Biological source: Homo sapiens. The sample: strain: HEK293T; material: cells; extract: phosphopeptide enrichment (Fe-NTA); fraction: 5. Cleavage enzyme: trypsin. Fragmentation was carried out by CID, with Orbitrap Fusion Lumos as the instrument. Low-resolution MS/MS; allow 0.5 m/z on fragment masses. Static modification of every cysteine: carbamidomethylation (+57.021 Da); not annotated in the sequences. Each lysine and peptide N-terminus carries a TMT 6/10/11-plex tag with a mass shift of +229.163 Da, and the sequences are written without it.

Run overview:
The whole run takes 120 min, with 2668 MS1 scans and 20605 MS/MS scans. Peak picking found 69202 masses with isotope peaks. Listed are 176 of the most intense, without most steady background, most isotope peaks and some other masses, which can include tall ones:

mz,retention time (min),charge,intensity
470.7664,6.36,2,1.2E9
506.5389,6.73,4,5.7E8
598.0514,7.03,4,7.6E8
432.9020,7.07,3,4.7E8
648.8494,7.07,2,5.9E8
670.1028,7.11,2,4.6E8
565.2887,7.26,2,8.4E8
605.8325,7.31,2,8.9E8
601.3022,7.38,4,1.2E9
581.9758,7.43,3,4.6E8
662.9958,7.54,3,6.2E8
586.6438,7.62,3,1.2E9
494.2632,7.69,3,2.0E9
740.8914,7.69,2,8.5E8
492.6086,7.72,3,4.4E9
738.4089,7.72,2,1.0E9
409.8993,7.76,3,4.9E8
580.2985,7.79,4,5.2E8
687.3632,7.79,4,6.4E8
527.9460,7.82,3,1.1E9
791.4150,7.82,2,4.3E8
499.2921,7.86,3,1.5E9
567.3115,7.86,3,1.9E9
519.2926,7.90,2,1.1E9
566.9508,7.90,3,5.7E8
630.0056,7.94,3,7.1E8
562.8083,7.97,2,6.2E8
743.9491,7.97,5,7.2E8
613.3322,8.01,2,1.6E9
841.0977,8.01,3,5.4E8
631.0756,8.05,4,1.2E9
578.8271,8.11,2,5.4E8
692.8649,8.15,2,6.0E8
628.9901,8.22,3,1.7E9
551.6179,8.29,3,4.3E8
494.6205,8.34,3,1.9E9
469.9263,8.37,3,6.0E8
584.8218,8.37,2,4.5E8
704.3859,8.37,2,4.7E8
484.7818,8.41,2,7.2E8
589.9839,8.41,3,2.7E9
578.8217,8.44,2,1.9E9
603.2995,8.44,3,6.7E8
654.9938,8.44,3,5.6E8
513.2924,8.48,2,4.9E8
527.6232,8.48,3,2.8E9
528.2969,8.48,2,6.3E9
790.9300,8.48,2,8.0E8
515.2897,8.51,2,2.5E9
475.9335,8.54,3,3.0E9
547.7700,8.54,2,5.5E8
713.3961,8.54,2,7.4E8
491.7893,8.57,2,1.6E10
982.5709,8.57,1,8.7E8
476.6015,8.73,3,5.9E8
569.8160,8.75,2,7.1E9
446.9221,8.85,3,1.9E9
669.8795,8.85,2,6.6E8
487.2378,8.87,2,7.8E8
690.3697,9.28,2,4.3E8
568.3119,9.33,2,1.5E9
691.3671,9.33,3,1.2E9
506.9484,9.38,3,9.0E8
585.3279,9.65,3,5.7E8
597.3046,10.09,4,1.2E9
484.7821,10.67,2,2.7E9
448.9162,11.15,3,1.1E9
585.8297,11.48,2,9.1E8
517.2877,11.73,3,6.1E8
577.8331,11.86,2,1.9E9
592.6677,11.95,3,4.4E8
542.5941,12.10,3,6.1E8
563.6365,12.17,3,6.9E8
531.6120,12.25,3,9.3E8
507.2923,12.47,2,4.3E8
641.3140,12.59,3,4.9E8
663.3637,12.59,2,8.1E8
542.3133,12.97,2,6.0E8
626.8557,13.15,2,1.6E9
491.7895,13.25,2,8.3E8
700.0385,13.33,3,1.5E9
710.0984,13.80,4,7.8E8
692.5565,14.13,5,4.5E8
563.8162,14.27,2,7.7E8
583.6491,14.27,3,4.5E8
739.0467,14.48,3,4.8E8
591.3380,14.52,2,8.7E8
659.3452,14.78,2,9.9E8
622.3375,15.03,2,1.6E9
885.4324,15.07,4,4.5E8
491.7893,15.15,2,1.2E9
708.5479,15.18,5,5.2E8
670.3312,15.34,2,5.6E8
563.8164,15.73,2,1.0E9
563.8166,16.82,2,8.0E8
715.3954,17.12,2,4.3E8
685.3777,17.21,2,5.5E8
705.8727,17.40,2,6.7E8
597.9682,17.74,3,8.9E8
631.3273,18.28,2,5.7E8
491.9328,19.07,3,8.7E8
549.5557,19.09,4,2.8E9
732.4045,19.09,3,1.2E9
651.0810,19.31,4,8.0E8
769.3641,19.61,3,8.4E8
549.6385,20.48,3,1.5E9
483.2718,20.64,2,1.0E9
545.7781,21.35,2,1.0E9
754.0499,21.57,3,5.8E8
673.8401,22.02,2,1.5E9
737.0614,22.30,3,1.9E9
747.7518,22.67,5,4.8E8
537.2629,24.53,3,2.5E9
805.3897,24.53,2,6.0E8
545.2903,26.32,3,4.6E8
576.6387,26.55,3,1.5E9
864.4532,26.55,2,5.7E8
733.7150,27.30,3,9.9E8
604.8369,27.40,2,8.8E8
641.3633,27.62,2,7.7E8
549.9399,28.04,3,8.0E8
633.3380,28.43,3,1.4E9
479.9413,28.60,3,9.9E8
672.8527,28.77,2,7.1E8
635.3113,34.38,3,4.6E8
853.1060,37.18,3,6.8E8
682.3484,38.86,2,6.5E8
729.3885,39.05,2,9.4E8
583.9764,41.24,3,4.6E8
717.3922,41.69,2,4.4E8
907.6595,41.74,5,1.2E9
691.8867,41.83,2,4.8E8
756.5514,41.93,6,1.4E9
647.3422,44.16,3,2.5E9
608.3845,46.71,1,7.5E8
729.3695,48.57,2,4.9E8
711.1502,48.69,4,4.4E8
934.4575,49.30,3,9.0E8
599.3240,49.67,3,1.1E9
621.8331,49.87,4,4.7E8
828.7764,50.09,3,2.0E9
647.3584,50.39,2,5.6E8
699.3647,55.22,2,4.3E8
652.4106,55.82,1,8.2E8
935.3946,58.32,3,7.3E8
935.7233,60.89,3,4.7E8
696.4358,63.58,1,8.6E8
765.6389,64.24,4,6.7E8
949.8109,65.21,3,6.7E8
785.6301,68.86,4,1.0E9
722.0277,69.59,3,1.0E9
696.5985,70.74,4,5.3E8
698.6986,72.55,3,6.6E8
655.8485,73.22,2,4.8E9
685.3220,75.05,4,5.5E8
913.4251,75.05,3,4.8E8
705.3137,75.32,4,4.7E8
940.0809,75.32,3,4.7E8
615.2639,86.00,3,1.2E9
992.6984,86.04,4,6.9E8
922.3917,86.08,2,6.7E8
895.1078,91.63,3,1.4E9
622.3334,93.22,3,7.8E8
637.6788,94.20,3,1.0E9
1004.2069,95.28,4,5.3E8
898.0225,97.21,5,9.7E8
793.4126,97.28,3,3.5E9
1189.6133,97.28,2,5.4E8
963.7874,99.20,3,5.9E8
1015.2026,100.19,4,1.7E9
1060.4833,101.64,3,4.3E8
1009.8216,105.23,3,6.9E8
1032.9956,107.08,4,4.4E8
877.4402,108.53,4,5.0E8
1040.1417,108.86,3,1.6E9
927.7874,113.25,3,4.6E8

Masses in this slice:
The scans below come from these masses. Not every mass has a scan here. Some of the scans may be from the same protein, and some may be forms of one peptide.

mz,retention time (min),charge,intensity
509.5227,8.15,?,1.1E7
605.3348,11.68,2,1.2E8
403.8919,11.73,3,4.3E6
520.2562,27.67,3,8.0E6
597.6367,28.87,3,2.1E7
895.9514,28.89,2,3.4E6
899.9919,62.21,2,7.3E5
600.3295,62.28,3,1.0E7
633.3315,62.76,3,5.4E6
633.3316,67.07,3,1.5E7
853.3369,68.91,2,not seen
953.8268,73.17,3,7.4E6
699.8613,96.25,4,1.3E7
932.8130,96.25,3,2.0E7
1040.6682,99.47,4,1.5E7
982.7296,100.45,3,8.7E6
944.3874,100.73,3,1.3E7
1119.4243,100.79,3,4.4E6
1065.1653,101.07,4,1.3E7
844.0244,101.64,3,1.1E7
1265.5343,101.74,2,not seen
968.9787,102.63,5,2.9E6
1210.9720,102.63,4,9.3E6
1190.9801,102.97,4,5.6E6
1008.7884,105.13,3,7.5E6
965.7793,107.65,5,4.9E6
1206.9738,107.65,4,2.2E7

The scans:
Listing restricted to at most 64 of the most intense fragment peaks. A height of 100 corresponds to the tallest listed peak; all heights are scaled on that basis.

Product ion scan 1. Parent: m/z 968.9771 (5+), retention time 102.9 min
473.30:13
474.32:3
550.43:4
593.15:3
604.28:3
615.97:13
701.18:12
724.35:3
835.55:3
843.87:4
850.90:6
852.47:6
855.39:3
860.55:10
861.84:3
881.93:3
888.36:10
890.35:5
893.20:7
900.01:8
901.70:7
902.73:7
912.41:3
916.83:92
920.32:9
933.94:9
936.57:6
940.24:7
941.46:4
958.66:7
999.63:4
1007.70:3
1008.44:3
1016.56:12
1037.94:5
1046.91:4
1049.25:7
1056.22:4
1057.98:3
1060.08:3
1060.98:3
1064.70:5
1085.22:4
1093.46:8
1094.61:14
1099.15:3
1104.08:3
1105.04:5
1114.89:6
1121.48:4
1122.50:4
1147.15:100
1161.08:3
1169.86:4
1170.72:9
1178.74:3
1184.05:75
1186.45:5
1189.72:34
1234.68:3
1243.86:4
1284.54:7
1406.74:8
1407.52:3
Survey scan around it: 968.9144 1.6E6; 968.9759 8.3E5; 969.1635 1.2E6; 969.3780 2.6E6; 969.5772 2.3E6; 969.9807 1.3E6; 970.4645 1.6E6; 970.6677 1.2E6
Fragment matches: 473.30 -> y(4) | 604.28 -> y(5) +M | 724.35 -> b(4) | 855.39 -> b(5) +M | 615.97 -> b(8)^2 +NNM[+15.9949] | 474.32 -> y(4) iso1
Peptide: FSEMMNNM[+15.9949]GGDEDVDLPEVDGADDDS[+79.9663]QDS[+79.9663]DDEKMPDLE - doubtful or FSEMM[+15.9949]NNMGGDEDVDLPEVDGADDDS[+79.9663]QDS[+79.9663]DDEKMPDLE - doubtful

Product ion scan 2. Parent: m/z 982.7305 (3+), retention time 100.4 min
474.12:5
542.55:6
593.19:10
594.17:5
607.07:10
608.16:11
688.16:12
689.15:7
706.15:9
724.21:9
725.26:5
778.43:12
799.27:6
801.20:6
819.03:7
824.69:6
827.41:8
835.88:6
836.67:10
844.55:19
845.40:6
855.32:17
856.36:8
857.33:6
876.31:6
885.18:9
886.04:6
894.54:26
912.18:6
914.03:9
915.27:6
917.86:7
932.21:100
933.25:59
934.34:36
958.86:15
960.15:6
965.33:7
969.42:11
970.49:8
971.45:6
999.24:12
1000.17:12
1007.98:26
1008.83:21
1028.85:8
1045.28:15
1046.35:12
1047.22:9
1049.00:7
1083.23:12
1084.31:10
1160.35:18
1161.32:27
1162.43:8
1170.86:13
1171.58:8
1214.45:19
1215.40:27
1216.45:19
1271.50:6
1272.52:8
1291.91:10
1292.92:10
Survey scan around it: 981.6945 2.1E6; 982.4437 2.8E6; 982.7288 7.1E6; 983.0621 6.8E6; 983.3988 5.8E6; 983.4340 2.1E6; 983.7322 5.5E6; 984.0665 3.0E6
Fragment matches: 607.07 -> y(6) | 706.15 -> y(7) +V | 932.21 -> y(9) +PE | 1045.28 -> y(10) +L | 1160.35 -> y(11) +D | 593.19 -> b(3) +FSE | 724.21 -> b(4) +M | 855.32 -> b(5) +M | 969.42 -> b(6) +N | 1083.23 -> b(7) +N | 1214.45 -> b(8) +M | 1271.50 -> b(9) +G | 844.55 -> b(13)^2 | 1007.98 -> b(16)^2 +VDL | 1291.91 -> b(22)^2 | 474.12 -> y(5)-H2O | 688.16 -> y(7)-H2O | 594.17 -> b(3) iso1 | 689.15 -> y(7)-H2O iso1 | 725.26 -> b(4) iso1 | 856.36 -> b(5) iso1 | 933.25 -> y(9) iso1 | 970.49 -> b(6) iso1 | 1046.35 -> y(10) iso1
Peptide: FSEMMNNMGGDEDVDLPEVDGADDD - confident

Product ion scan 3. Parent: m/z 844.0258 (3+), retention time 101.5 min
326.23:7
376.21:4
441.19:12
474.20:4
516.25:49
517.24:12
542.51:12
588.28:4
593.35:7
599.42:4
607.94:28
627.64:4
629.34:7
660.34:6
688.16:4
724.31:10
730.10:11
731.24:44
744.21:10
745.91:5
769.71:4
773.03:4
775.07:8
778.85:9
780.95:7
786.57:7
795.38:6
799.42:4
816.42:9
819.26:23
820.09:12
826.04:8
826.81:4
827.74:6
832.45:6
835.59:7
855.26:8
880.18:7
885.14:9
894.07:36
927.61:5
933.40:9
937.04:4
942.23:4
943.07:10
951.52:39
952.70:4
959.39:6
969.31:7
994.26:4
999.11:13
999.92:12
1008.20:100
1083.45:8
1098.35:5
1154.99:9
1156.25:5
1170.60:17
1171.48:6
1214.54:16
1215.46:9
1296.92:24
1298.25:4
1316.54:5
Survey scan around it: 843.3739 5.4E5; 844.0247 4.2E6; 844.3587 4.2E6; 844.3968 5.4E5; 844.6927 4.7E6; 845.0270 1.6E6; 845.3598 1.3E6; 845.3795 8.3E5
Compared with scan 2, the neutral mass is about 416.11 Da lighter. The peaks in common include scan 2's b(3), b(4), b(5), b(6), b(7), b(8) and b(16)^2. Shifted by that mass: that scan's y(9) to 516.25 (y(5) here), y(10) to 629.34 (y(6) here), y(11) to 744.21 (y(7) here).
Fragment matches: 516.25 -> y(5) | 629.34 -> y(6) +L | 744.21 -> y(7) +D | 1316.54 -> y(13) | 593.35 -> b(3) +FSE | 724.31 -> b(4) +M | 855.26 -> b(5) +M | 969.31 -> b(6) +N | 1083.45 -> b(7) +N | 542.51 -> b(7)^2 | 1214.54 -> b(8) +M | 607.94 -> b(8)^2 | 894.07 -> b(14)^2 | 951.52 -> b(15)^2 +D | 1008.20 -> b(16)^2 +L | 1170.60 -> b(19)^2 +PEV | 885.14 -> b(14)-H2O^2 | 999.11 -> b(16)-H2O^2 | 517.24 -> y(5) iso1 | 1215.46 -> b(8) iso1
Peptide: FSEMMNNMGGDEDVDLPEVDG - fairly confident

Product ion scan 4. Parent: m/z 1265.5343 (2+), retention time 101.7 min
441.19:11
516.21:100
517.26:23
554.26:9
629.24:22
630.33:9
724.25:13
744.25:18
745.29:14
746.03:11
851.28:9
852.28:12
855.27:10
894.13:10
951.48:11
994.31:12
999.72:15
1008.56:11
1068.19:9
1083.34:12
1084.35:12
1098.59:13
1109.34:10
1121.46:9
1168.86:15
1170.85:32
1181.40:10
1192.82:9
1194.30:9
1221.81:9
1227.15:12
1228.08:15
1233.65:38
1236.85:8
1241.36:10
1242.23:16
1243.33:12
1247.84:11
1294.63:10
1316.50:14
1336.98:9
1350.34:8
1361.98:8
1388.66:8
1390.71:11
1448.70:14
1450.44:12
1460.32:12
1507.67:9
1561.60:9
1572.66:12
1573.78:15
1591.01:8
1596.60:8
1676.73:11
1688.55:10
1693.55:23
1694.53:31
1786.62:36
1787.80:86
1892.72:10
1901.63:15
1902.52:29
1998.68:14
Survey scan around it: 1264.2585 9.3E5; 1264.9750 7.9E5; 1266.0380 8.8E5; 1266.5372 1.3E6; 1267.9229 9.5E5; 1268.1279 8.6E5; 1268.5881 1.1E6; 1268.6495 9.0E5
The same neutral mass as scan 3, in a different charge state and at about the same time. The peaks in common include that scan's b(4), b(5), b(7), y(5), y(6), y(7) and y(13).
Fragment matches: 516.21 -> y(5) | 629.24 -> y(6) +L | 744.25 -> y(7) +D | 1316.50 -> y(13) | 1561.60 -> y(15) +NM | 724.25 -> b(4) | 855.27 -> b(5) +M | 1083.34 -> b(7) +NN | 1572.66 -> b(12) | 1786.62 -> b(14) +DV | 1901.63 -> b(15) +D | 517.26 -> y(5) iso1 | 630.33 -> y(6) iso1 | 1573.78 -> b(12) iso1
Peptide: FSEMMNNMGGDEDVDLPEVDG - fairly confident

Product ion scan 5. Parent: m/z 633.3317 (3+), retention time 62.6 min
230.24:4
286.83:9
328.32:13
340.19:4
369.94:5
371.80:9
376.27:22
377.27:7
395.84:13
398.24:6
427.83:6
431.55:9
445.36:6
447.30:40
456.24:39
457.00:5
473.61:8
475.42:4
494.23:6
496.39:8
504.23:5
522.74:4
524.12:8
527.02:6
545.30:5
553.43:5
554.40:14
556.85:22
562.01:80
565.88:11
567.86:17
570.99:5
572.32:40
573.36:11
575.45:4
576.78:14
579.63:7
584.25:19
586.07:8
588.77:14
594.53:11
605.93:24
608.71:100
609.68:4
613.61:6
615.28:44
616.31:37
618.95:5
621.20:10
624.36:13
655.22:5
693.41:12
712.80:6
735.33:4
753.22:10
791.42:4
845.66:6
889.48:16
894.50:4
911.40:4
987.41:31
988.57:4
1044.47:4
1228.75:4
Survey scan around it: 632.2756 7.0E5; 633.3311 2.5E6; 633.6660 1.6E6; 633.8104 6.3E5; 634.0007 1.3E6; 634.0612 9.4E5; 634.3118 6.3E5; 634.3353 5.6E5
Fragment matches: 376.27 -> y(1) +K | 475.42 -> y(2) +V | 572.32 -> y(3) +P | 286.83 -> y(3)^2 | 427.83 -> y(5)^2 +TT[+79.9663] | 911.40 -> y(6) +G | 456.24 -> y(6)^2 | 624.36 -> b(4) | 987.41 -> b(7) +S[+79.9663]PV | 1044.47 -> b(8) +G | 522.74 -> b(8)^2 | 735.33 -> y(4)-H2O | 328.32 -> y(4)-H3PO4^2 | 447.30 -> y(6)-H2O^2 | 545.30 -> y(8)-H2O^2 | 588.77 -> y(9)-H3PO4^2 | 693.41 -> b(5)-H3PO4 | 395.84 -> b(6)-H3PO4^2 | 889.48 -> b(7)-H3PO4 | 473.61 -> b(8)-H3PO4^2 | 615.28 -> b(10)-H3PO4^2 | 554.40 -> y(8)^2 or y(3)-H2O | 988.57 -> b(7) iso1
Peptide: SPPLS[+79.9663]PVGTT[+79.9663]PVK - confident

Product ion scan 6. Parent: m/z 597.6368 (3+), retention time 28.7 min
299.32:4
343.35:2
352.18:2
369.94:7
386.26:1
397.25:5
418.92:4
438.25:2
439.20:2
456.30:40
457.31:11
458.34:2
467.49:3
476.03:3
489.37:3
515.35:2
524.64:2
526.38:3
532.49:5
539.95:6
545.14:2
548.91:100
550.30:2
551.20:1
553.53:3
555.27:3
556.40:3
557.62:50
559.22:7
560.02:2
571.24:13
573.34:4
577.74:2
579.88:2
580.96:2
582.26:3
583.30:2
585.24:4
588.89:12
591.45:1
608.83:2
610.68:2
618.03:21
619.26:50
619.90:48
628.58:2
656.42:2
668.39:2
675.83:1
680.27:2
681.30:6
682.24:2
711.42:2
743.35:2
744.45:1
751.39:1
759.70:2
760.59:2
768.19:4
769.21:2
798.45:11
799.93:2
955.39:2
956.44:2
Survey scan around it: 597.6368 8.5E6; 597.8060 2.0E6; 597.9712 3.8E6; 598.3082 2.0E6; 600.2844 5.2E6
Fragment matches: 456.30 -> y(4) | 418.92 -> y(7)^2 +RGS[+79.9663] | 618.03 -> y(11)^2 | 557.62 -> b(3) +LVD | 656.42 -> b(4) +V | 743.35 -> b(5) +S | 955.39 -> b(7) +PD | 556.40 -> b(8)^2 +R | 438.25 -> y(4)-H2O | 582.26 -> y(6)-H3PO4 | 369.94 -> y(7)-H3PO4^2 | 619.26 -> b(10)-H3PO4^2 | 457.31 -> y(4) iso1 | 583.30 -> y(6)-H3PO4 iso1
Peptide: LVDVSPDRGS[+79.9663]PPSR - confident

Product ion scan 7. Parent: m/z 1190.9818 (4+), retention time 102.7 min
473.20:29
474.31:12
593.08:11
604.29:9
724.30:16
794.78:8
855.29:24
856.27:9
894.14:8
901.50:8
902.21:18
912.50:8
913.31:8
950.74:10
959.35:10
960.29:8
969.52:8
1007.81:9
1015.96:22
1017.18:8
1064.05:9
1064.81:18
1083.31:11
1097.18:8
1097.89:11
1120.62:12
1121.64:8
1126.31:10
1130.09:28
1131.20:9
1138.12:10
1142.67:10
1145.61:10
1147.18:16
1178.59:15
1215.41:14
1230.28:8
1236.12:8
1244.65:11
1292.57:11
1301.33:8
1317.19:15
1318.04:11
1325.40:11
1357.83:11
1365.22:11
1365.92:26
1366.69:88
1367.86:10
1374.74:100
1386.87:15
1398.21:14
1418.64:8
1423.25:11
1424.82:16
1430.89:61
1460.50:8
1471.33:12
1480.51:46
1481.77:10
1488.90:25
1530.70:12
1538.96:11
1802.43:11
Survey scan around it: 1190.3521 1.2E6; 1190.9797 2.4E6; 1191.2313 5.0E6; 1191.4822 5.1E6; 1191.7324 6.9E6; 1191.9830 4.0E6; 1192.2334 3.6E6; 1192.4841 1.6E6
Compared with scan 2, this peptide measures about 1814.73 Da heavier. Shared peaks include scan 2's b(3), b(4), b(5), b(6) and b(7).
Fragment matches: 473.20 -> y(4) | 604.29 -> y(5) +M | 1365.92 -> y(22)^2 | 1480.51 -> y(24)^2 +DL | 593.08 -> b(3) +FSE | 724.30 -> b(4) +M | 855.29 -> b(5) +M | 969.52 -> b(6) +N | 1083.31 -> b(7) +N | 1230.28 -> b(8) +M[+15.9949] | 1178.59 -> b(19)^2 | 1236.12 -> b(20)^2 +D | 1357.83 -> b(23)^2 +GAD | 1097.18 -> y(18)-H3PO4^2 | 1430.89 -> y(24)-H3PO4^2 | 1317.19 -> y(22)-H3PO4^2 or y(21)^2 | 474.31 -> y(4) iso1 | 856.27 -> b(5) iso1
Peptide: FSEMMNNM[+15.9949]GGDEDVDLPEVDGADDDSQDS[+79.9663]DDEKMPDLE - tentative or FSEMMNNM[+15.9949]GGDEDVDLPEVDGADDDS[+79.9663]QDSDDEKMPDLE - doubtful

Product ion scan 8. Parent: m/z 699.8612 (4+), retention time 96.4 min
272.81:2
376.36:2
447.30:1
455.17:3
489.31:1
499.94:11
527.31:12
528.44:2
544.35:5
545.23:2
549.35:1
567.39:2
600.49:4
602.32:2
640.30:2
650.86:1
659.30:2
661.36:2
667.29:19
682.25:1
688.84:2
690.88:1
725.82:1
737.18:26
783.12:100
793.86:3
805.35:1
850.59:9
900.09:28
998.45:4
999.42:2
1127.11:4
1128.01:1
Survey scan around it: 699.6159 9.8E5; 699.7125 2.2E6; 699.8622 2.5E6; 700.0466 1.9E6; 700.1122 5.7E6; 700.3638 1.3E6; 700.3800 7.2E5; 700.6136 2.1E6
Fragment matches: 544.35 -> y(3) +PAK | 659.30 -> y(4) +D | 998.45 -> y(7) +PIE | 499.94 -> y(7)^2 | 455.17 -> b(4)^2 | 793.86 -> b(10)^2 | 850.59 -> b(11)^2 +I | 900.09 -> b(12)^2 +V | 527.31 -> y(3)-NH3 | 661.36 -> y(10)-H2O^2 | 528.44 -> y(3)-NH3 iso1 | 545.23 -> y(3) iso1 | 999.42 -> y(7) iso1
Peptide: GPKS[+79.9663]DDDGFEIVPIEDPAK - confident

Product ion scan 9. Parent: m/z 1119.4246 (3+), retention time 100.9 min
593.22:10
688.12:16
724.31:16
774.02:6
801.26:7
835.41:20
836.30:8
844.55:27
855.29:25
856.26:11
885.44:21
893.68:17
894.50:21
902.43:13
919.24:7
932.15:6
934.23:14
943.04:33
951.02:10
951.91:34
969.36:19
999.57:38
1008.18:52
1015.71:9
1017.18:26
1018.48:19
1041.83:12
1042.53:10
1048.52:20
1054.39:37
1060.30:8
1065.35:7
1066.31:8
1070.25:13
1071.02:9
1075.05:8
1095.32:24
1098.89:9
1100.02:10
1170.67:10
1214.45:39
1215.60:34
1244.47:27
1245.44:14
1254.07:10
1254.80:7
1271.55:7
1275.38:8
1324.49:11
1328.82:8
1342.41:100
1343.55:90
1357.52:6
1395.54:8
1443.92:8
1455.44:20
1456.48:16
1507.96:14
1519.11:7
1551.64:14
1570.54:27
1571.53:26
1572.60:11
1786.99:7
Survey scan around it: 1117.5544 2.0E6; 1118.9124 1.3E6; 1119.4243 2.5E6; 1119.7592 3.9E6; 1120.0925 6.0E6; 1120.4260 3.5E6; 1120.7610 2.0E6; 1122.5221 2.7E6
Compared with scan 2, this peptide measures about 410.08 Da heavier. Recurring here: that scan's b(3), b(4), b(5), b(6), b(8), b(9) and b(16)^2. Moved by the same mass: scan 2's y(6) to 1017.18 (y(9) here), y(9) to 1342.41 (y(12) here), y(10) to 1455.44 (y(13) here), y(11) to 1570.54 (y(14) here).
Fragment matches: 774.02 -> y(6) | 1017.18 -> y(9) +DGA | 1342.41 -> y(12) +PEV | 1455.44 -> y(13) +L | 1570.54 -> y(14) +D | 593.22 -> b(3) +FSE | 724.31 -> b(4) +M | 855.29 -> b(5) +M | 969.36 -> b(6) +N | 1214.45 -> b(8) +NM | 1271.55 -> b(9) +G | 893.68 -> b(14)^2 | 1008.18 -> b(16)^2 +DL | 1170.67 -> b(19)^2 +PEV | 919.24 -> y(9)-H3PO4 | 1244.47 -> y(12)-H3PO4 | 1357.52 -> y(13)-H3PO4 | 1065.35 -> b(7)-H2O | 1066.31 -> b(7)-NH3 | 856.26 -> b(5) iso1 | 1215.60 -> b(8) iso1 | 1343.55 -> y(12) iso1 | 1456.48 -> y(13) iso1
Peptide: FSEMMNNMGGDEDVDLPEVDGADDDS[+79.9663]QD - confident

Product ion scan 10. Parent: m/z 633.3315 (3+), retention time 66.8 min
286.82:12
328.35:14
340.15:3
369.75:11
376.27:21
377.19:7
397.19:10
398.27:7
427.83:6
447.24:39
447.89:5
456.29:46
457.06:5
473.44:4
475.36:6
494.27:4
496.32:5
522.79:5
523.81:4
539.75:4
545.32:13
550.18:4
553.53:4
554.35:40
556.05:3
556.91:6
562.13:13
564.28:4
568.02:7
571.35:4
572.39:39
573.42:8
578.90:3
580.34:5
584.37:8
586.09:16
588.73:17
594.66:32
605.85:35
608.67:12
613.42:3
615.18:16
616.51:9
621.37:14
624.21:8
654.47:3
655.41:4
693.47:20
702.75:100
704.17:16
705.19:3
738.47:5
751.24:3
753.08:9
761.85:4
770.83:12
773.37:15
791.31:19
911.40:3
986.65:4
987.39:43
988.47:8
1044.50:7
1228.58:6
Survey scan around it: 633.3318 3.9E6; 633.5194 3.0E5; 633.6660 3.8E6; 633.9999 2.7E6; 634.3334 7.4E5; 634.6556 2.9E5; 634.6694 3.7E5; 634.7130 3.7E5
Same precursor as scan 5, but 4 min later. A modification may sit on another residue here, which would move the fragments between the two sites. The peaks in common include that scan's b(8)^2, y(1), y(2), y(3), y(3)^2, y(5)^2, y(6) and y(6)^2.
Fragment matches: 376.27 -> y(1) +K | 475.36 -> y(2) +V | 572.39 -> y(3) +P | 286.82 -> y(3)^2 | 427.83 -> y(5)^2 +TT[+79.9663] | 911.40 -> y(6) +G | 456.29 -> y(6)^2 | 702.75 -> y(11)^2 | 397.19 -> b(1) +S[+79.9663] | 704.17 -> b(4) +PPL | 791.31 -> b(5) +S | 987.39 -> b(7) +PV | 1044.50 -> b(8) +G | 522.79 -> b(8)^2 | 761.85 -> b(12)^2 | 655.41 -> y(4)-H3PO4 | 328.35 -> y(4)-H3PO4^2 | 447.24 -> y(6)-H2O^2 | 545.32 -> y(8)-H2O^2 | 588.73 -> y(9)-H2O^2 | 605.85 -> y(10)-H3PO4^2 | 693.47 -> b(5)-H3PO4 | 773.37 -> b(5)-H2O | 564.28 -> b(9)-H2O^2 | 1228.58 -> b(10)-H3PO4 | 615.18 -> b(10)-H3PO4^2 | 554.35 -> y(8)^2 or y(3)-H2O | 753.08 -> b(12)-H2O^2 or y(4) | 705.19 -> b(4) iso1 | 988.47 -> b(7) iso1
Peptide: S[+79.9663]PPLSPVGTT[+79.9663]PVK - tentative or SPPLS[+79.9663]PVGTT[+79.9663]PVK - tentative

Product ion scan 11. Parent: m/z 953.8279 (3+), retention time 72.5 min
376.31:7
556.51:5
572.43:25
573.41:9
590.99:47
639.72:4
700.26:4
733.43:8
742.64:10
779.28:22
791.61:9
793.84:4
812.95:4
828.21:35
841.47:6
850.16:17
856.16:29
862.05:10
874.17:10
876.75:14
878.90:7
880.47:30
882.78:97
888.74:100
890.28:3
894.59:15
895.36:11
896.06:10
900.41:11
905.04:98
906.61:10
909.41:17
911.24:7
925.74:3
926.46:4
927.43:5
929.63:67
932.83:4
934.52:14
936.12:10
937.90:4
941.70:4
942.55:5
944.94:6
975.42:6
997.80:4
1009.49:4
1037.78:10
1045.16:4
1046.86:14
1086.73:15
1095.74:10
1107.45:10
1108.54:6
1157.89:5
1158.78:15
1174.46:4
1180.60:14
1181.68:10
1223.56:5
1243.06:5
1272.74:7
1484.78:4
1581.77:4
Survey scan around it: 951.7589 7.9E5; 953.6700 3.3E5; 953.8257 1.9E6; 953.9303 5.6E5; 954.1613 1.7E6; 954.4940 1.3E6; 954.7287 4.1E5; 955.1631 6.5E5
Fragment matches: 376.31 -> y(1) +K | 572.43 -> y(3) +PV | 1107.45 -> y(8) | 1484.78 -> y(11) +PLS[+79.9663] | 1581.77 -> y(12) +P | 791.61 -> y(12)^2 | 556.51 -> b(7)^2 | 894.59 -> y(6)-NH3 | 1009.49 -> y(8)-H3PO4 | 590.99 -> b(8)-H3PO4^2 | 828.21 -> b(12)-H3PO4^2 | 926.46 -> b(14)-H3PO4^2 | 1095.74 -> b(17)-H3PO4^2 | 742.64 -> y(12)-H3PO4^2 or y(11)^2 | 876.75 -> b(13)-H3PO4^2 or b(12)^2 | 573.41 -> y(3) iso1 | 1108.54 -> y(8) iso1
Peptide: SPSGPVKS[+79.9663]PPLS[+79.9663]PVGTT[+79.9663]PVK - tentative or SPSGPVKS[+79.9663]PPLS[+79.9663]PVGT[+79.9663]TPVK - doubtful or S[+79.9663]PSGPVKSPPLS[+79.9663]PVGTT[+79.9663]PVK - doubtful or S[+79.9663]PSGPVKSPPLS[+79.9663]PVGT[+79.9663]TPVK - doubtful

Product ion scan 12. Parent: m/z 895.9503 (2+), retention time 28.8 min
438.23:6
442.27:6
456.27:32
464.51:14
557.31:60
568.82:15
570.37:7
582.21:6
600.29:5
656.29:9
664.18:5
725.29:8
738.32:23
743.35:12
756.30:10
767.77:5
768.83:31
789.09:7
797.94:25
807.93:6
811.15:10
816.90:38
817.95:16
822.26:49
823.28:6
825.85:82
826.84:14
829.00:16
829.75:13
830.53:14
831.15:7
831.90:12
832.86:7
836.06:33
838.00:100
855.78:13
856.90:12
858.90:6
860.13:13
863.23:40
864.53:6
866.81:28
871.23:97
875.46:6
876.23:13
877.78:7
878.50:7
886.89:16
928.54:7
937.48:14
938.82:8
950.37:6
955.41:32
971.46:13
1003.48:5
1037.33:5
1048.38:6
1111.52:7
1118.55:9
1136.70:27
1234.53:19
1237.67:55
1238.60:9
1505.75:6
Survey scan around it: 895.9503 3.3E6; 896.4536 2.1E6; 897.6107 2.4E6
Same neutral mass as scan 6, at another charge and at about the same time. Recurring here: scan 6's b(3), b(4), b(5), b(7) and y(4).
Fragment matches: 456.27 -> y(4) | 1048.38 -> y(9) | 1234.53 -> y(11) +VS | 442.27 -> b(2) +LV | 557.31 -> b(3) +D | 656.29 -> b(4) +V | 743.35 -> b(5) +S | 955.41 -> b(7) +PD | 1111.52 -> b(8) +R | 438.23 -> y(4)-H2O | 582.21 -> y(6)-H3PO4 | 738.32 -> y(7)-H3PO4 | 950.37 -> y(9)-H3PO4 | 1037.33 -> y(10)-H3PO4 | 1136.70 -> y(11)-H3PO4 | 937.48 -> b(7)-H2O | 1237.67 -> b(10)-H3PO4 | 725.29 -> y(13)^2 or b(5)-H2O | 886.89 -> parent-H2O^2 | 1238.60 -> b(10)-H3PO4 iso1
Peptide: LVDVSPDRGS[+79.9663]PPSR - fairly confident

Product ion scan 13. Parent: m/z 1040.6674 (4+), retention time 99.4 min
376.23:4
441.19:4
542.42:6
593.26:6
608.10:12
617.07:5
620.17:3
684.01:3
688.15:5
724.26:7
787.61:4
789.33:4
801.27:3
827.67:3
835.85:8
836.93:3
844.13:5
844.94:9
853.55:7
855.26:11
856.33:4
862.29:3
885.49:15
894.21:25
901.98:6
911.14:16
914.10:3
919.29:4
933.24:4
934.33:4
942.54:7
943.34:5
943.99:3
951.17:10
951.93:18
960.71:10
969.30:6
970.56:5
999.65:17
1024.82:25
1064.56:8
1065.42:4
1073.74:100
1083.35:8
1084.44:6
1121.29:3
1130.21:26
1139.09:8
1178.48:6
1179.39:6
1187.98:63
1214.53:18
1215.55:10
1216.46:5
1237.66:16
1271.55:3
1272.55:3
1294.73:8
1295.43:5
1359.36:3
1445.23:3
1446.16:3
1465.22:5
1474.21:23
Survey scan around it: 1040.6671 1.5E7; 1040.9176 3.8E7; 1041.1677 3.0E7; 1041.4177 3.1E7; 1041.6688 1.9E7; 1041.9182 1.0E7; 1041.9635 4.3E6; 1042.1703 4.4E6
Compared with scan 9, the neutral mass is about 803.39 Da heavier. Shared peaks include that scan's b(3), b(4), b(5), b(6), b(8) and b(9).
Fragment matches: 376.23 -> y(1) +K | 620.17 -> y(3) +DE | 789.33 -> y(11)^2 | 960.71 -> y(15)^2 | 1024.82 -> y(16)^2 +E | 1073.74 -> y(17)^2 +P | 1130.21 -> y(18)^2 +L | 1294.73 -> y(21)^2 +DVD | 593.26 -> b(3) +FSE | 724.26 -> b(4) +M | 855.26 -> b(5) +M | 969.30 -> b(6) +N | 1083.35 -> b(7) +N | 1214.53 -> b(8) +M | 1271.55 -> b(9) +G | 919.29 -> y(6)-H3PO4 | 1064.56 -> y(17)-H2O^2 | 911.14 -> y(14)^2 or y(15)-H3PO4^2 | 856.33 -> b(5) iso1 | 1084.44 -> b(7) iso1 | 1215.55 -> b(8) iso1 | 1272.55 -> b(9) iso1
Peptide: FSEMMNNMGGDEDVDLPEVDGADDDSQDS[+79.9663]DDEK - tentative or FSEMMNNMGGDEDVDLPEVDGADDDS[+79.9663]QDSDDEK - tentative

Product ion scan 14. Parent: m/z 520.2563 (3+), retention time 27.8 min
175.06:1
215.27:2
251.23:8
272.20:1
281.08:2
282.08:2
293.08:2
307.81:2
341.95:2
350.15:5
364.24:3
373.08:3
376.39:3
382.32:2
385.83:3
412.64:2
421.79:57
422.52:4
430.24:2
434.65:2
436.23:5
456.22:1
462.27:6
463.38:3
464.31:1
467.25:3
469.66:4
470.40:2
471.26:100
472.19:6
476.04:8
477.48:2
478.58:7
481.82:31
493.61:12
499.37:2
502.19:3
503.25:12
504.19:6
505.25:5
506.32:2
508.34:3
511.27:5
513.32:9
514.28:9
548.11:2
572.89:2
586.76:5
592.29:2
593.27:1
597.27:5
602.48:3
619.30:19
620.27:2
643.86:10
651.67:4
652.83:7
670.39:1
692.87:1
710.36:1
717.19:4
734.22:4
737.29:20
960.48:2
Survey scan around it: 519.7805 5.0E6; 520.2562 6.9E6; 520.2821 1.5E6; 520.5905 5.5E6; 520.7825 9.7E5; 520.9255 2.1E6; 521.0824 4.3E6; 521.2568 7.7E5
Fragment matches: 436.23 -> y(3) +FNR | 717.19 -> y(5) +NS[+79.9663] | 251.23 -> b(2)^2 +RD | 364.24 -> b(4)^2 +LI | 421.79 -> b(5)^2 +D | 619.30 -> y(5)-H3PO4 | 960.48 -> y(8)-H3PO4 | 513.32 -> b(7)-H3PO4^2 | 586.76 -> b(8)-H3PO4^2 | 643.86 -> b(9)-H3PO4^2 | 620.27 -> y(5)-H3PO4 iso1
Peptide: RDLIDNS[+79.9663]FNR - confident

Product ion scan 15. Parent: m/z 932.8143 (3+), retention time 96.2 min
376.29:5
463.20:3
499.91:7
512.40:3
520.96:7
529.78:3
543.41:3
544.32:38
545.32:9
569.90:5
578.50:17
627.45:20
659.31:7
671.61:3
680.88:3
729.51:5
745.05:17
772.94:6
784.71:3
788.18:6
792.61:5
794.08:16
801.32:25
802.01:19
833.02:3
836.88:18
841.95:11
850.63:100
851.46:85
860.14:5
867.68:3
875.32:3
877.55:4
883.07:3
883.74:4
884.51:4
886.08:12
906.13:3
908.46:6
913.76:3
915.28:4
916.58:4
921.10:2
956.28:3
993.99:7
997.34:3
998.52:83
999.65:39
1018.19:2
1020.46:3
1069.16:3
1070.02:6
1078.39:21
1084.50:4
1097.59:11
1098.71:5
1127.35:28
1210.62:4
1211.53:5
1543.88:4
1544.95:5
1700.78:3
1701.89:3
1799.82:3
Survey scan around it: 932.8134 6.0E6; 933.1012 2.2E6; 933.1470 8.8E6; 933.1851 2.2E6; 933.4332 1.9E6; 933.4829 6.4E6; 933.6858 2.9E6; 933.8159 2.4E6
The same neutral mass as scan 8, in a different charge state and at about the same time. The peaks in common include scan 8's b(10)^2, b(11)^2, y(3), y(4), y(7) and y(7)^2.
Fragment matches: 376.29 -> y(1) +K | 544.32 -> y(3) +PA | 659.31 -> y(4) +D | 998.52 -> y(7) +PIE | 499.91 -> y(7)^2 | 1097.59 -> y(8) +V | 1210.62 -> y(9) +I | 1543.88 -> y(12) +GFE | 908.46 -> b(4) | 512.40 -> b(5)^2 +D | 569.90 -> b(6)^2 +D | 627.45 -> b(7)^2 +D | 729.51 -> b(9)^2 +GF | 794.08 -> b(10)^2 +E | 850.63 -> b(11)^2 +I | 1127.35 -> b(16)^2 | 884.51 -> y(6)-NH3 | 463.20 -> b(5)-H3PO4^2 | 520.96 -> b(6)-H3PO4^2 | 578.50 -> b(7)-H3PO4^2 | 745.05 -> b(10)-H3PO4^2 | 801.32 -> b(11)-H3PO4^2 | 1700.78 -> b(12)-H3PO4 | 1020.46 -> b(15)-H3PO4^2 | 1078.39 -> b(16)-H3PO4^2 | 545.32 -> y(3) iso1 | 999.65 -> y(7) iso1 | 1098.71 -> y(8) iso1 | 1544.95 -> y(12) iso1 | 1701.89 -> b(12)-H3PO4 iso1
Peptide: GPKS[+79.9663]DDDGFEIVPIEDPAK - confident

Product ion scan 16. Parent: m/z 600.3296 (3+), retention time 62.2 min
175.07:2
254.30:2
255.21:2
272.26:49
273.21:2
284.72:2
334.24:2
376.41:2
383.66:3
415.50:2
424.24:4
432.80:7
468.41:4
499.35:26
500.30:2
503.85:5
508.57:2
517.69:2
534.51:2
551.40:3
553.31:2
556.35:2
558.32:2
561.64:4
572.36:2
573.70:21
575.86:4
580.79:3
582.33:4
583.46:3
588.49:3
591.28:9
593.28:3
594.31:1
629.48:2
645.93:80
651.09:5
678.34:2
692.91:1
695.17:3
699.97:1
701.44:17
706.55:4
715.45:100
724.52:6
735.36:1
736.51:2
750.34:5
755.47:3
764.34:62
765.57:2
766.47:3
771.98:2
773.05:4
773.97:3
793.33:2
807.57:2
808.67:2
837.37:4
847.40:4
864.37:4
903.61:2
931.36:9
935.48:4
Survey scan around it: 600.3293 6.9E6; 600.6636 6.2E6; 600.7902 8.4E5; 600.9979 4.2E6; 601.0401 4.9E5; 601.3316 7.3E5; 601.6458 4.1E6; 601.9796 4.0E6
Fragment matches: 175.07 -> y(1) +R | 272.26 -> y(2) +P | 503.85 -> y(9)^2 | 764.34 -> b(12)^2 | 750.34 -> y(6)-NH3 | 499.35 -> b(3)-H3PO4 | 766.47 -> b(6)-H3PO4 | 837.37 -> b(7)-H3PO4 | 651.09 -> b(11)-H3PO4^2 | 715.45 -> b(12)-H3PO4^2 | 500.30 -> b(3)-H3PO4 iso1
Peptide: SLS[+79.9663]PVAAPPLREPR - fairly confident

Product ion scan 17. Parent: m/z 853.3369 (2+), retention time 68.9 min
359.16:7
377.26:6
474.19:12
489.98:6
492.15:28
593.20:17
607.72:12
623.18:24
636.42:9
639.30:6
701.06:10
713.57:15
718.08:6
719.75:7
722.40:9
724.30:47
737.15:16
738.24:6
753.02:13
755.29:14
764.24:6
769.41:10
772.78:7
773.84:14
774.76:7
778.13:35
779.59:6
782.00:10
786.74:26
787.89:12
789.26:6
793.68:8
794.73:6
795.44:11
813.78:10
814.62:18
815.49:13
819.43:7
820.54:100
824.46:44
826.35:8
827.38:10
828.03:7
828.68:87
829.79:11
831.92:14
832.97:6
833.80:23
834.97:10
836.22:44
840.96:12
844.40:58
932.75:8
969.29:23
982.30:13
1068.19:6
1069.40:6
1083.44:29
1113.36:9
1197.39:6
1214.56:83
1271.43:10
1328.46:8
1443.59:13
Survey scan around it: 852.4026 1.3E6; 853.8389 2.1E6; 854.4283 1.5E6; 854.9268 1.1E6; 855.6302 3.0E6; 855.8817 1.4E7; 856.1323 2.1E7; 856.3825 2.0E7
Compared with scan 4, the neutral mass is about 824.39 Da lighter. Shared peaks include that scan's b(4) and b(7). Moved by the same mass: that scan's y(13) to 492.15 (y(5) here), y(15) to 737.15 (y(7) here).
Fragment matches: 492.15 -> y(5) | 623.18 -> y(6) +M | 737.15 -> y(7) +N | 982.30 -> y(9) +MN | 1113.36 -> y(10) +M | 377.26 -> b(1) +F | 593.20 -> b(3) +SE | 724.30 -> b(4) +M | 969.29 -> b(6) +MN | 1083.44 -> b(7) +N | 1214.56 -> b(8) +M | 1271.43 -> b(9) +G | 1328.46 -> b(10) +G | 1443.59 -> b(11) +D | 474.19 -> y(5)-H2O | 1197.39 -> b(8)-NH3 | 827.38 -> a(5) | 844.40 -> parent-H2O^2 | 738.24 -> y(7) iso1
Peptide: FSEMMNNMGGDED - confident

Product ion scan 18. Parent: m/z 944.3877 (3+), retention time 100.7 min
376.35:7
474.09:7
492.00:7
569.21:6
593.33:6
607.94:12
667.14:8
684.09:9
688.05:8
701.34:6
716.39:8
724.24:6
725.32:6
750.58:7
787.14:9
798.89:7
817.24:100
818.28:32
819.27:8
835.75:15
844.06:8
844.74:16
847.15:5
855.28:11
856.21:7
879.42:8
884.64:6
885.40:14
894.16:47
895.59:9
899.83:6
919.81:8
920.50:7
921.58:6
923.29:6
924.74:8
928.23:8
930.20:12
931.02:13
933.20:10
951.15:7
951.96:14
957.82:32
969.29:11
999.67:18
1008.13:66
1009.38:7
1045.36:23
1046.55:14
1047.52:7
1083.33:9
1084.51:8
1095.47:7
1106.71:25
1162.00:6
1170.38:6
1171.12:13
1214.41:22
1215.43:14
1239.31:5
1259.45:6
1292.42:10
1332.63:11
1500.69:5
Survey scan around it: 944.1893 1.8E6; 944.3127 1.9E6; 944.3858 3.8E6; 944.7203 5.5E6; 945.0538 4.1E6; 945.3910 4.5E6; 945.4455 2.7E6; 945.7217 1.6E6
Compared with scan 2, the neutral mass is about 115.03 Da lighter. Shared peaks include scan 2's b(3), b(4), b(5), b(6), b(7), b(8), b(13)^2 and b(16)^2. Shifted by that mass: scan 2's y(6) to 492.00 (y(5) here), y(9) to 817.24 (y(8) here), y(10) to 930.20 (y(9) here), y(11) to 1045.36 (y(10) here).
Fragment matches: 492.00 -> y(5) | 817.24 -> y(8) +PEV | 930.20 -> y(9) +L | 1045.36 -> y(10) +D | 1259.45 -> y(12) +DV | 593.33 -> b(3) +FSE | 724.24 -> b(4) +M | 855.28 -> b(5) +M | 969.29 -> b(6) +N | 1083.33 -> b(7) +N | 1214.41 -> b(8) +M | 787.14 -> b(12)^2 | 844.74 -> b(13)^2 +D | 894.16 -> b(14)^2 +V | 1008.13 -> b(16)^2 +DL | 1170.38 -> b(19)^2 +PEV | 1292.42 -> b(22)^2 +DGA | 474.09 -> y(5)-H2O | 835.75 -> b(13)-H2O^2 or b(13)-NH3^2 | 818.28 -> y(8) iso1 | 856.21 -> b(5) iso1 | 1046.55 -> y(10) iso1 | 1215.43 -> b(8) iso1
Peptide: FSEMMNNMGGDEDVDLPEVDGADD - fairly confident

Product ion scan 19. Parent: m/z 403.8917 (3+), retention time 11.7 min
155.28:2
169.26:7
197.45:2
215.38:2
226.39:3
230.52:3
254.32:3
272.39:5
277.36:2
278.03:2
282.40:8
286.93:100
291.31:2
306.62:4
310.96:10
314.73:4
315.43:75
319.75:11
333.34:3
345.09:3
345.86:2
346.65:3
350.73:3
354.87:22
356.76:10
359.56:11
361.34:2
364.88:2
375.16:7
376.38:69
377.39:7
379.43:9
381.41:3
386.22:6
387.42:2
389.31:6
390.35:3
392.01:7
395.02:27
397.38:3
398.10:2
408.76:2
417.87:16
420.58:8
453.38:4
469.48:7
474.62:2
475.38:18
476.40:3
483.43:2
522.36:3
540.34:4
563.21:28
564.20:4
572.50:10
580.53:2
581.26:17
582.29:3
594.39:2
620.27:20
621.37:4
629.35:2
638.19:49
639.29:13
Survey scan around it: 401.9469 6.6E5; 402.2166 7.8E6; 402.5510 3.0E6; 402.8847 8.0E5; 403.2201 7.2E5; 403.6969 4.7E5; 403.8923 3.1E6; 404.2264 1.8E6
Fragment matches: 376.38 -> y(1) +K | 475.38 -> y(2) +V | 572.50 -> y(3) +P | 286.93 -> y(3)^2 | 315.43 -> y(4)^2 +G | 581.26 -> b(3) +S[+79.9663]PS | 638.19 -> b(4) +G | 417.87 -> b(6)^2 +PV | 563.21 -> b(3)-H2O | 540.34 -> b(4)-H3PO4 | 620.27 -> b(4)-H2O | 310.96 -> b(4)-H2O^2 | 377.39 -> y(1) iso1 | 476.40 -> y(2) iso1 | 564.20 -> b(3)-H2O iso1 | 582.29 -> b(3) iso1 | 621.37 -> b(4)-H2O iso1 | 639.29 -> b(4) iso1
Peptide: S[+79.9663]PSGPVK - fairly confident

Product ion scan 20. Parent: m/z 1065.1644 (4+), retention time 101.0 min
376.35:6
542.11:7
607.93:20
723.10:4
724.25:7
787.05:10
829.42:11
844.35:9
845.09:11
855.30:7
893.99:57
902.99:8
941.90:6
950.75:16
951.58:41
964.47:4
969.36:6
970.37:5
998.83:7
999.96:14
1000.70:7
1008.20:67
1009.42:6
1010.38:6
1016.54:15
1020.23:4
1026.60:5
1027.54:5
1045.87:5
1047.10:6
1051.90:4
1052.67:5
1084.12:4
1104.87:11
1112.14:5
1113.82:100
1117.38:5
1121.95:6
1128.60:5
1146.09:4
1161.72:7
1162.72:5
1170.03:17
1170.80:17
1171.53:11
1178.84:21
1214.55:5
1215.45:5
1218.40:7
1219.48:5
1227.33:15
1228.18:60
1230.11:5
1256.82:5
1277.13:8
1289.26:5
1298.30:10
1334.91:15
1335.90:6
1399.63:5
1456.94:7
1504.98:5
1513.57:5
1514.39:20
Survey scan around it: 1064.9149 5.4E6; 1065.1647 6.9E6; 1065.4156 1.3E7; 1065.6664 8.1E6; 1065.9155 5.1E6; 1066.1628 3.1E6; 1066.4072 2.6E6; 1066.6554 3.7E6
Fragment matches: 376.35 -> y(1) +K | 829.42 -> y(11)^2 | 950.75 -> y(14)^2 +DGA | 1113.82 -> y(17)^2 +PEV | 1170.03 -> y(18)^2 +L | 1277.13 -> y(20)^2 +VD | 1334.91 -> y(21)^2 +D | 1513.57 -> y(25)^2 | 724.25 -> b(4) | 855.30 -> b(5) +M | 969.36 -> b(6) +N | 1214.55 -> y(8)-H3PO4 | 607.93 -> y(8)-H3PO4^2 | 844.35 -> y(13)-H3PO4^2 | 951.58 -> y(15)-H3PO4^2 or b(6)-H2O | 1104.87 -> y(17)-NH3^2 or y(17)-H2O^2 | 1178.84 -> b(19)^2 or y(19)-H3PO4^2 | 1227.33 -> y(19)^2 or b(20)-H2O^2 | 970.37 -> b(6) iso1
Peptide: FSEMMNNM[+15.9949]GGDEDVDLPEVDGADDDS[+79.9663]QDS[+79.9663]DDEK isolated at M+2 - tentative or FSEMMN[+0.9840]NM[+15.9949]GGDEDVDLPEVDGADDDS[+79.9663]QDS[+79.9663]DDEK isolated at M+1 - doubtful or FSEMMNN[+0.9840]M[+15.9949]GGDEDVDLPEVDGADDDS[+79.9663]QDS[+79.9663]DDEK isolated at M+1 - doubtful

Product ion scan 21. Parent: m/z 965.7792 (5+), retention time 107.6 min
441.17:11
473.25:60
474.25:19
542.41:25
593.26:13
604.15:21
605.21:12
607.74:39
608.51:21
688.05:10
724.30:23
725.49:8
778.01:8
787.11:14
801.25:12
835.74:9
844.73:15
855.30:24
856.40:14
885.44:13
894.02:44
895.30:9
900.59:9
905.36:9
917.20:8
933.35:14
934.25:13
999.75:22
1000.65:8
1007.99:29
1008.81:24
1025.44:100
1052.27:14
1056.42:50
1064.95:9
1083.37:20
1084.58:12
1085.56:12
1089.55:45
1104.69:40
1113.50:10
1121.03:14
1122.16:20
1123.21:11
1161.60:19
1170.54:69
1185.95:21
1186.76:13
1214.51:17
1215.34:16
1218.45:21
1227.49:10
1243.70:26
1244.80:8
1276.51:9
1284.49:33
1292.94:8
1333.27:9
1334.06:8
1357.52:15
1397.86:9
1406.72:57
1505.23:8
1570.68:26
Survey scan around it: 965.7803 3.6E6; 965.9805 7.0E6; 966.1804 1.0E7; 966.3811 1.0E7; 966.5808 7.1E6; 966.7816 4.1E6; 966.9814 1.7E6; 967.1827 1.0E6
Relative to scan 9, this peptide measures about 1468.61 Da heavier. Shared peaks include that scan's b(3), b(4), b(5), b(8), b(14)^2 and b(19)^2.
Fragment matches: 473.25 -> y(4) | 604.15 -> y(5) +M | 1185.95 -> y(18)^2 | 1292.94 -> y(20)^2 +VD | 1357.52 -> y(21)^2 +E | 593.26 -> b(3) +FSE | 724.30 -> b(4) +M | 855.30 -> b(5) +M | 1083.37 -> b(7) +NN | 1214.51 -> b(8) +M | 607.74 -> b(8)^2 | 894.02 -> b(14)^2 | 1056.42 -> b(17)^2 +DLP | 1170.54 -> b(19)^2 +EV | 1161.60 -> b(19)-H2O^2 | 474.25 -> y(4) iso1 | 725.49 -> b(4) iso1 | 856.40 -> b(5) iso1
Peptide: FSEMMNNMGGDEDVDLPEVDGADDDS[+79.9663]QDS[+79.9663]DDEKMPDLE - fairly confident

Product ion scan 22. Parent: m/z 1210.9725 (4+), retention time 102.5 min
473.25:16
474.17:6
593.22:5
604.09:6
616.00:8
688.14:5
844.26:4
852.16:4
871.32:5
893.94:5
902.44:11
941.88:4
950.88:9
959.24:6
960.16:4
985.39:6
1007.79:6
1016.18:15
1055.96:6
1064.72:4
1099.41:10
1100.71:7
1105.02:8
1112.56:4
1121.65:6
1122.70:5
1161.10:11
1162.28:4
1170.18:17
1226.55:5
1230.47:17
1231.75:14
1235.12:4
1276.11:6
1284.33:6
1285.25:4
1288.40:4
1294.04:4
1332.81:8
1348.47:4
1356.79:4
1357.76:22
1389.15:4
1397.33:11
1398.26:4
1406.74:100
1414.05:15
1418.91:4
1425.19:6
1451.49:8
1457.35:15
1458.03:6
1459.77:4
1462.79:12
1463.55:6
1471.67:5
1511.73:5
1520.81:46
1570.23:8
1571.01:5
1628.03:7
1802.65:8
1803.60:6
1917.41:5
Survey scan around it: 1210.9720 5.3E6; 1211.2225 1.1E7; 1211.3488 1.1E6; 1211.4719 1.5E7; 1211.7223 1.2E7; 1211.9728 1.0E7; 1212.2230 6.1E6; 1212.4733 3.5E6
Compared with scan 21, the neutral mass is about 16.00 Da heavier. Shared peaks include that scan's b(3), y(4) and y(5). Shifted by that mass: that scan's b(5) to 871.32, b(7) to 1099.41, b(8) to 1230.47.
Fragment matches: 473.25 -> y(4) | 604.09 -> y(5) +M | 1462.79 -> y(23)^2 | 593.22 -> b(3) +FSE | 871.32 -> b(5) +M[+15.9949]M | 985.39 -> b(6) +N | 1099.41 -> b(7) +N | 1230.47 -> b(8) +M | 1802.65 -> b(14) | 1016.18 -> b(16)^2 +DL | 1414.05 -> y(23)-H3PO4^2 | 1520.81 -> y(25)-H3PO4^2 | 1357.76 -> b(23)^2 or y(21)^2 | 1397.33 -> y(22)-H2O^2 or y(22)-NH3^2 | 474.17 -> y(4) iso1 | 1803.60 -> b(14) iso1
Peptide: FSEM[+15.9949]MNNMGGDEDVDLPEVDGADDDS[+79.9663]QDS[+79.9663]DDEKMPDLE - tentative or FSEMM[+15.9949]NNMGGDEDVDLPEVDGADDDS[+79.9663]QDS[+79.9663]DDEKMPDLE - tentative

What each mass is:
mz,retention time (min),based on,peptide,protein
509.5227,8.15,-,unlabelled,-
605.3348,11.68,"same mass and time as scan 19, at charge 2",S[+79.9663]PSGPVK,C2orf49
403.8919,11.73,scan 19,S[+79.9663]PSGPVK,C2orf49
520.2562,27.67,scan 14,RDLIDNS[+79.9663]FNR,FTSJ3
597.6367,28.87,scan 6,LVDVSPDRGS[+79.9663]PPSR,GTSE1
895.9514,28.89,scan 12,LVDVSPDRGS[+79.9663]PPSR,GTSE1
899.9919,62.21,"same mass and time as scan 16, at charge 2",SLS[+79.9663]PVAAPPLREPR,RBM15B
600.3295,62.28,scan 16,SLS[+79.9663]PVAAPPLREPR,RBM15B
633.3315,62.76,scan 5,SPPLS[+79.9663]PVGTT[+79.9663]PVK,C2orf49
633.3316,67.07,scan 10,S[+79.9663]PPLSPVGTT[+79.9663]PVK (site uncertain),C2orf49
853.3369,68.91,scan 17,FSEMMNNMGGDED,PTGES3
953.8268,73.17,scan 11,SPSGPVKS[+79.9663]PPLS[+79.9663]PVGTT[+79.9663]PVK (site uncertain),C2orf49
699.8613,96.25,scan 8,GPKS[+79.9663]DDDGFEIVPIEDPAK,FTSJ3
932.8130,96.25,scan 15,GPKS[+79.9663]DDDGFEIVPIEDPAK,FTSJ3
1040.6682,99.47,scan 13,FSEMMNNMGGDEDVDLPEVDGADDDSQDS[+79.9663]DDEK (site uncertain),PTGES3
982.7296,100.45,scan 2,FSEMMNNMGGDEDVDLPEVDGADDD,PTGES3
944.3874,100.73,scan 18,FSEMMNNMGGDEDVDLPEVDGADD,PTGES3
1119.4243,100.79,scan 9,FSEMMNNMGGDEDVDLPEVDGADDDS[+79.9663]QD,PTGES3
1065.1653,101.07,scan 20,FSEMMNNM[+15.9949]GGDEDVDLPEVDGADDDS[+79.9663]QDS[+79.9663]DDEK isolated at M+2 (uncertain),PTGES3
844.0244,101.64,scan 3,FSEMMNNMGGDEDVDLPEVDG,PTGES3
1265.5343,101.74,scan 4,FSEMMNNMGGDEDVDLPEVDG,PTGES3
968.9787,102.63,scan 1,FSEMMNNM[+15.9949]GGDEDVDLPEVDGADDDS[+79.9663]QDS[+79.9663]DDEKMPDLE (only a guess),"PTGES3, if the peptide is right"
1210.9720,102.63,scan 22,FSEM[+15.9949]MNNMGGDEDVDLPEVDGADDDS[+79.9663]QDS[+79.9663]DDEKMPDLE (site uncertain),PTGES3
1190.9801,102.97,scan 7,FSEMMNNM[+15.9949]GGDEDVDLPEVDGADDDSQDS[+79.9663]DDEKMPDLE (site uncertain),PTGES3
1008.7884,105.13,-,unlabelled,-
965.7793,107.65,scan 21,FSEMMNNMGGDEDVDLPEVDGADDDS[+79.9663]QDS[+79.9663]DDEKMPDLE,PTGES3
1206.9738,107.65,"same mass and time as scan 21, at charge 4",FSEMMNNMGGDEDVDLPEVDGADDDS[+79.9663]QDS[+79.9663]DDEKMPDLE,PTGES3

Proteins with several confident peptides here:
- Scans 2, 3, 4, 7, 9, 13, 17, 18, 20, 21 and 22: 7 peptides of Prostaglandin E synthase 3 (PTGES3, Q15185). These scans cover residues 123-160 of its 160 residues. Scan 1 may belong here too.
- Scans 5, 10, 11 and 19: 3 peptides of Ashwin (C2orf49, Q9BVC5). These scans cover residues 182-201 of its 232 residues.
- Scans 8, 14 and 15: 2 peptides of pre-rRNA 2'-O-ribose RNA methyltransferase FTSJ3 (FTSJ3, Q8IY81). These scans cover residues 641-659 and 682-691 of its 847 residues.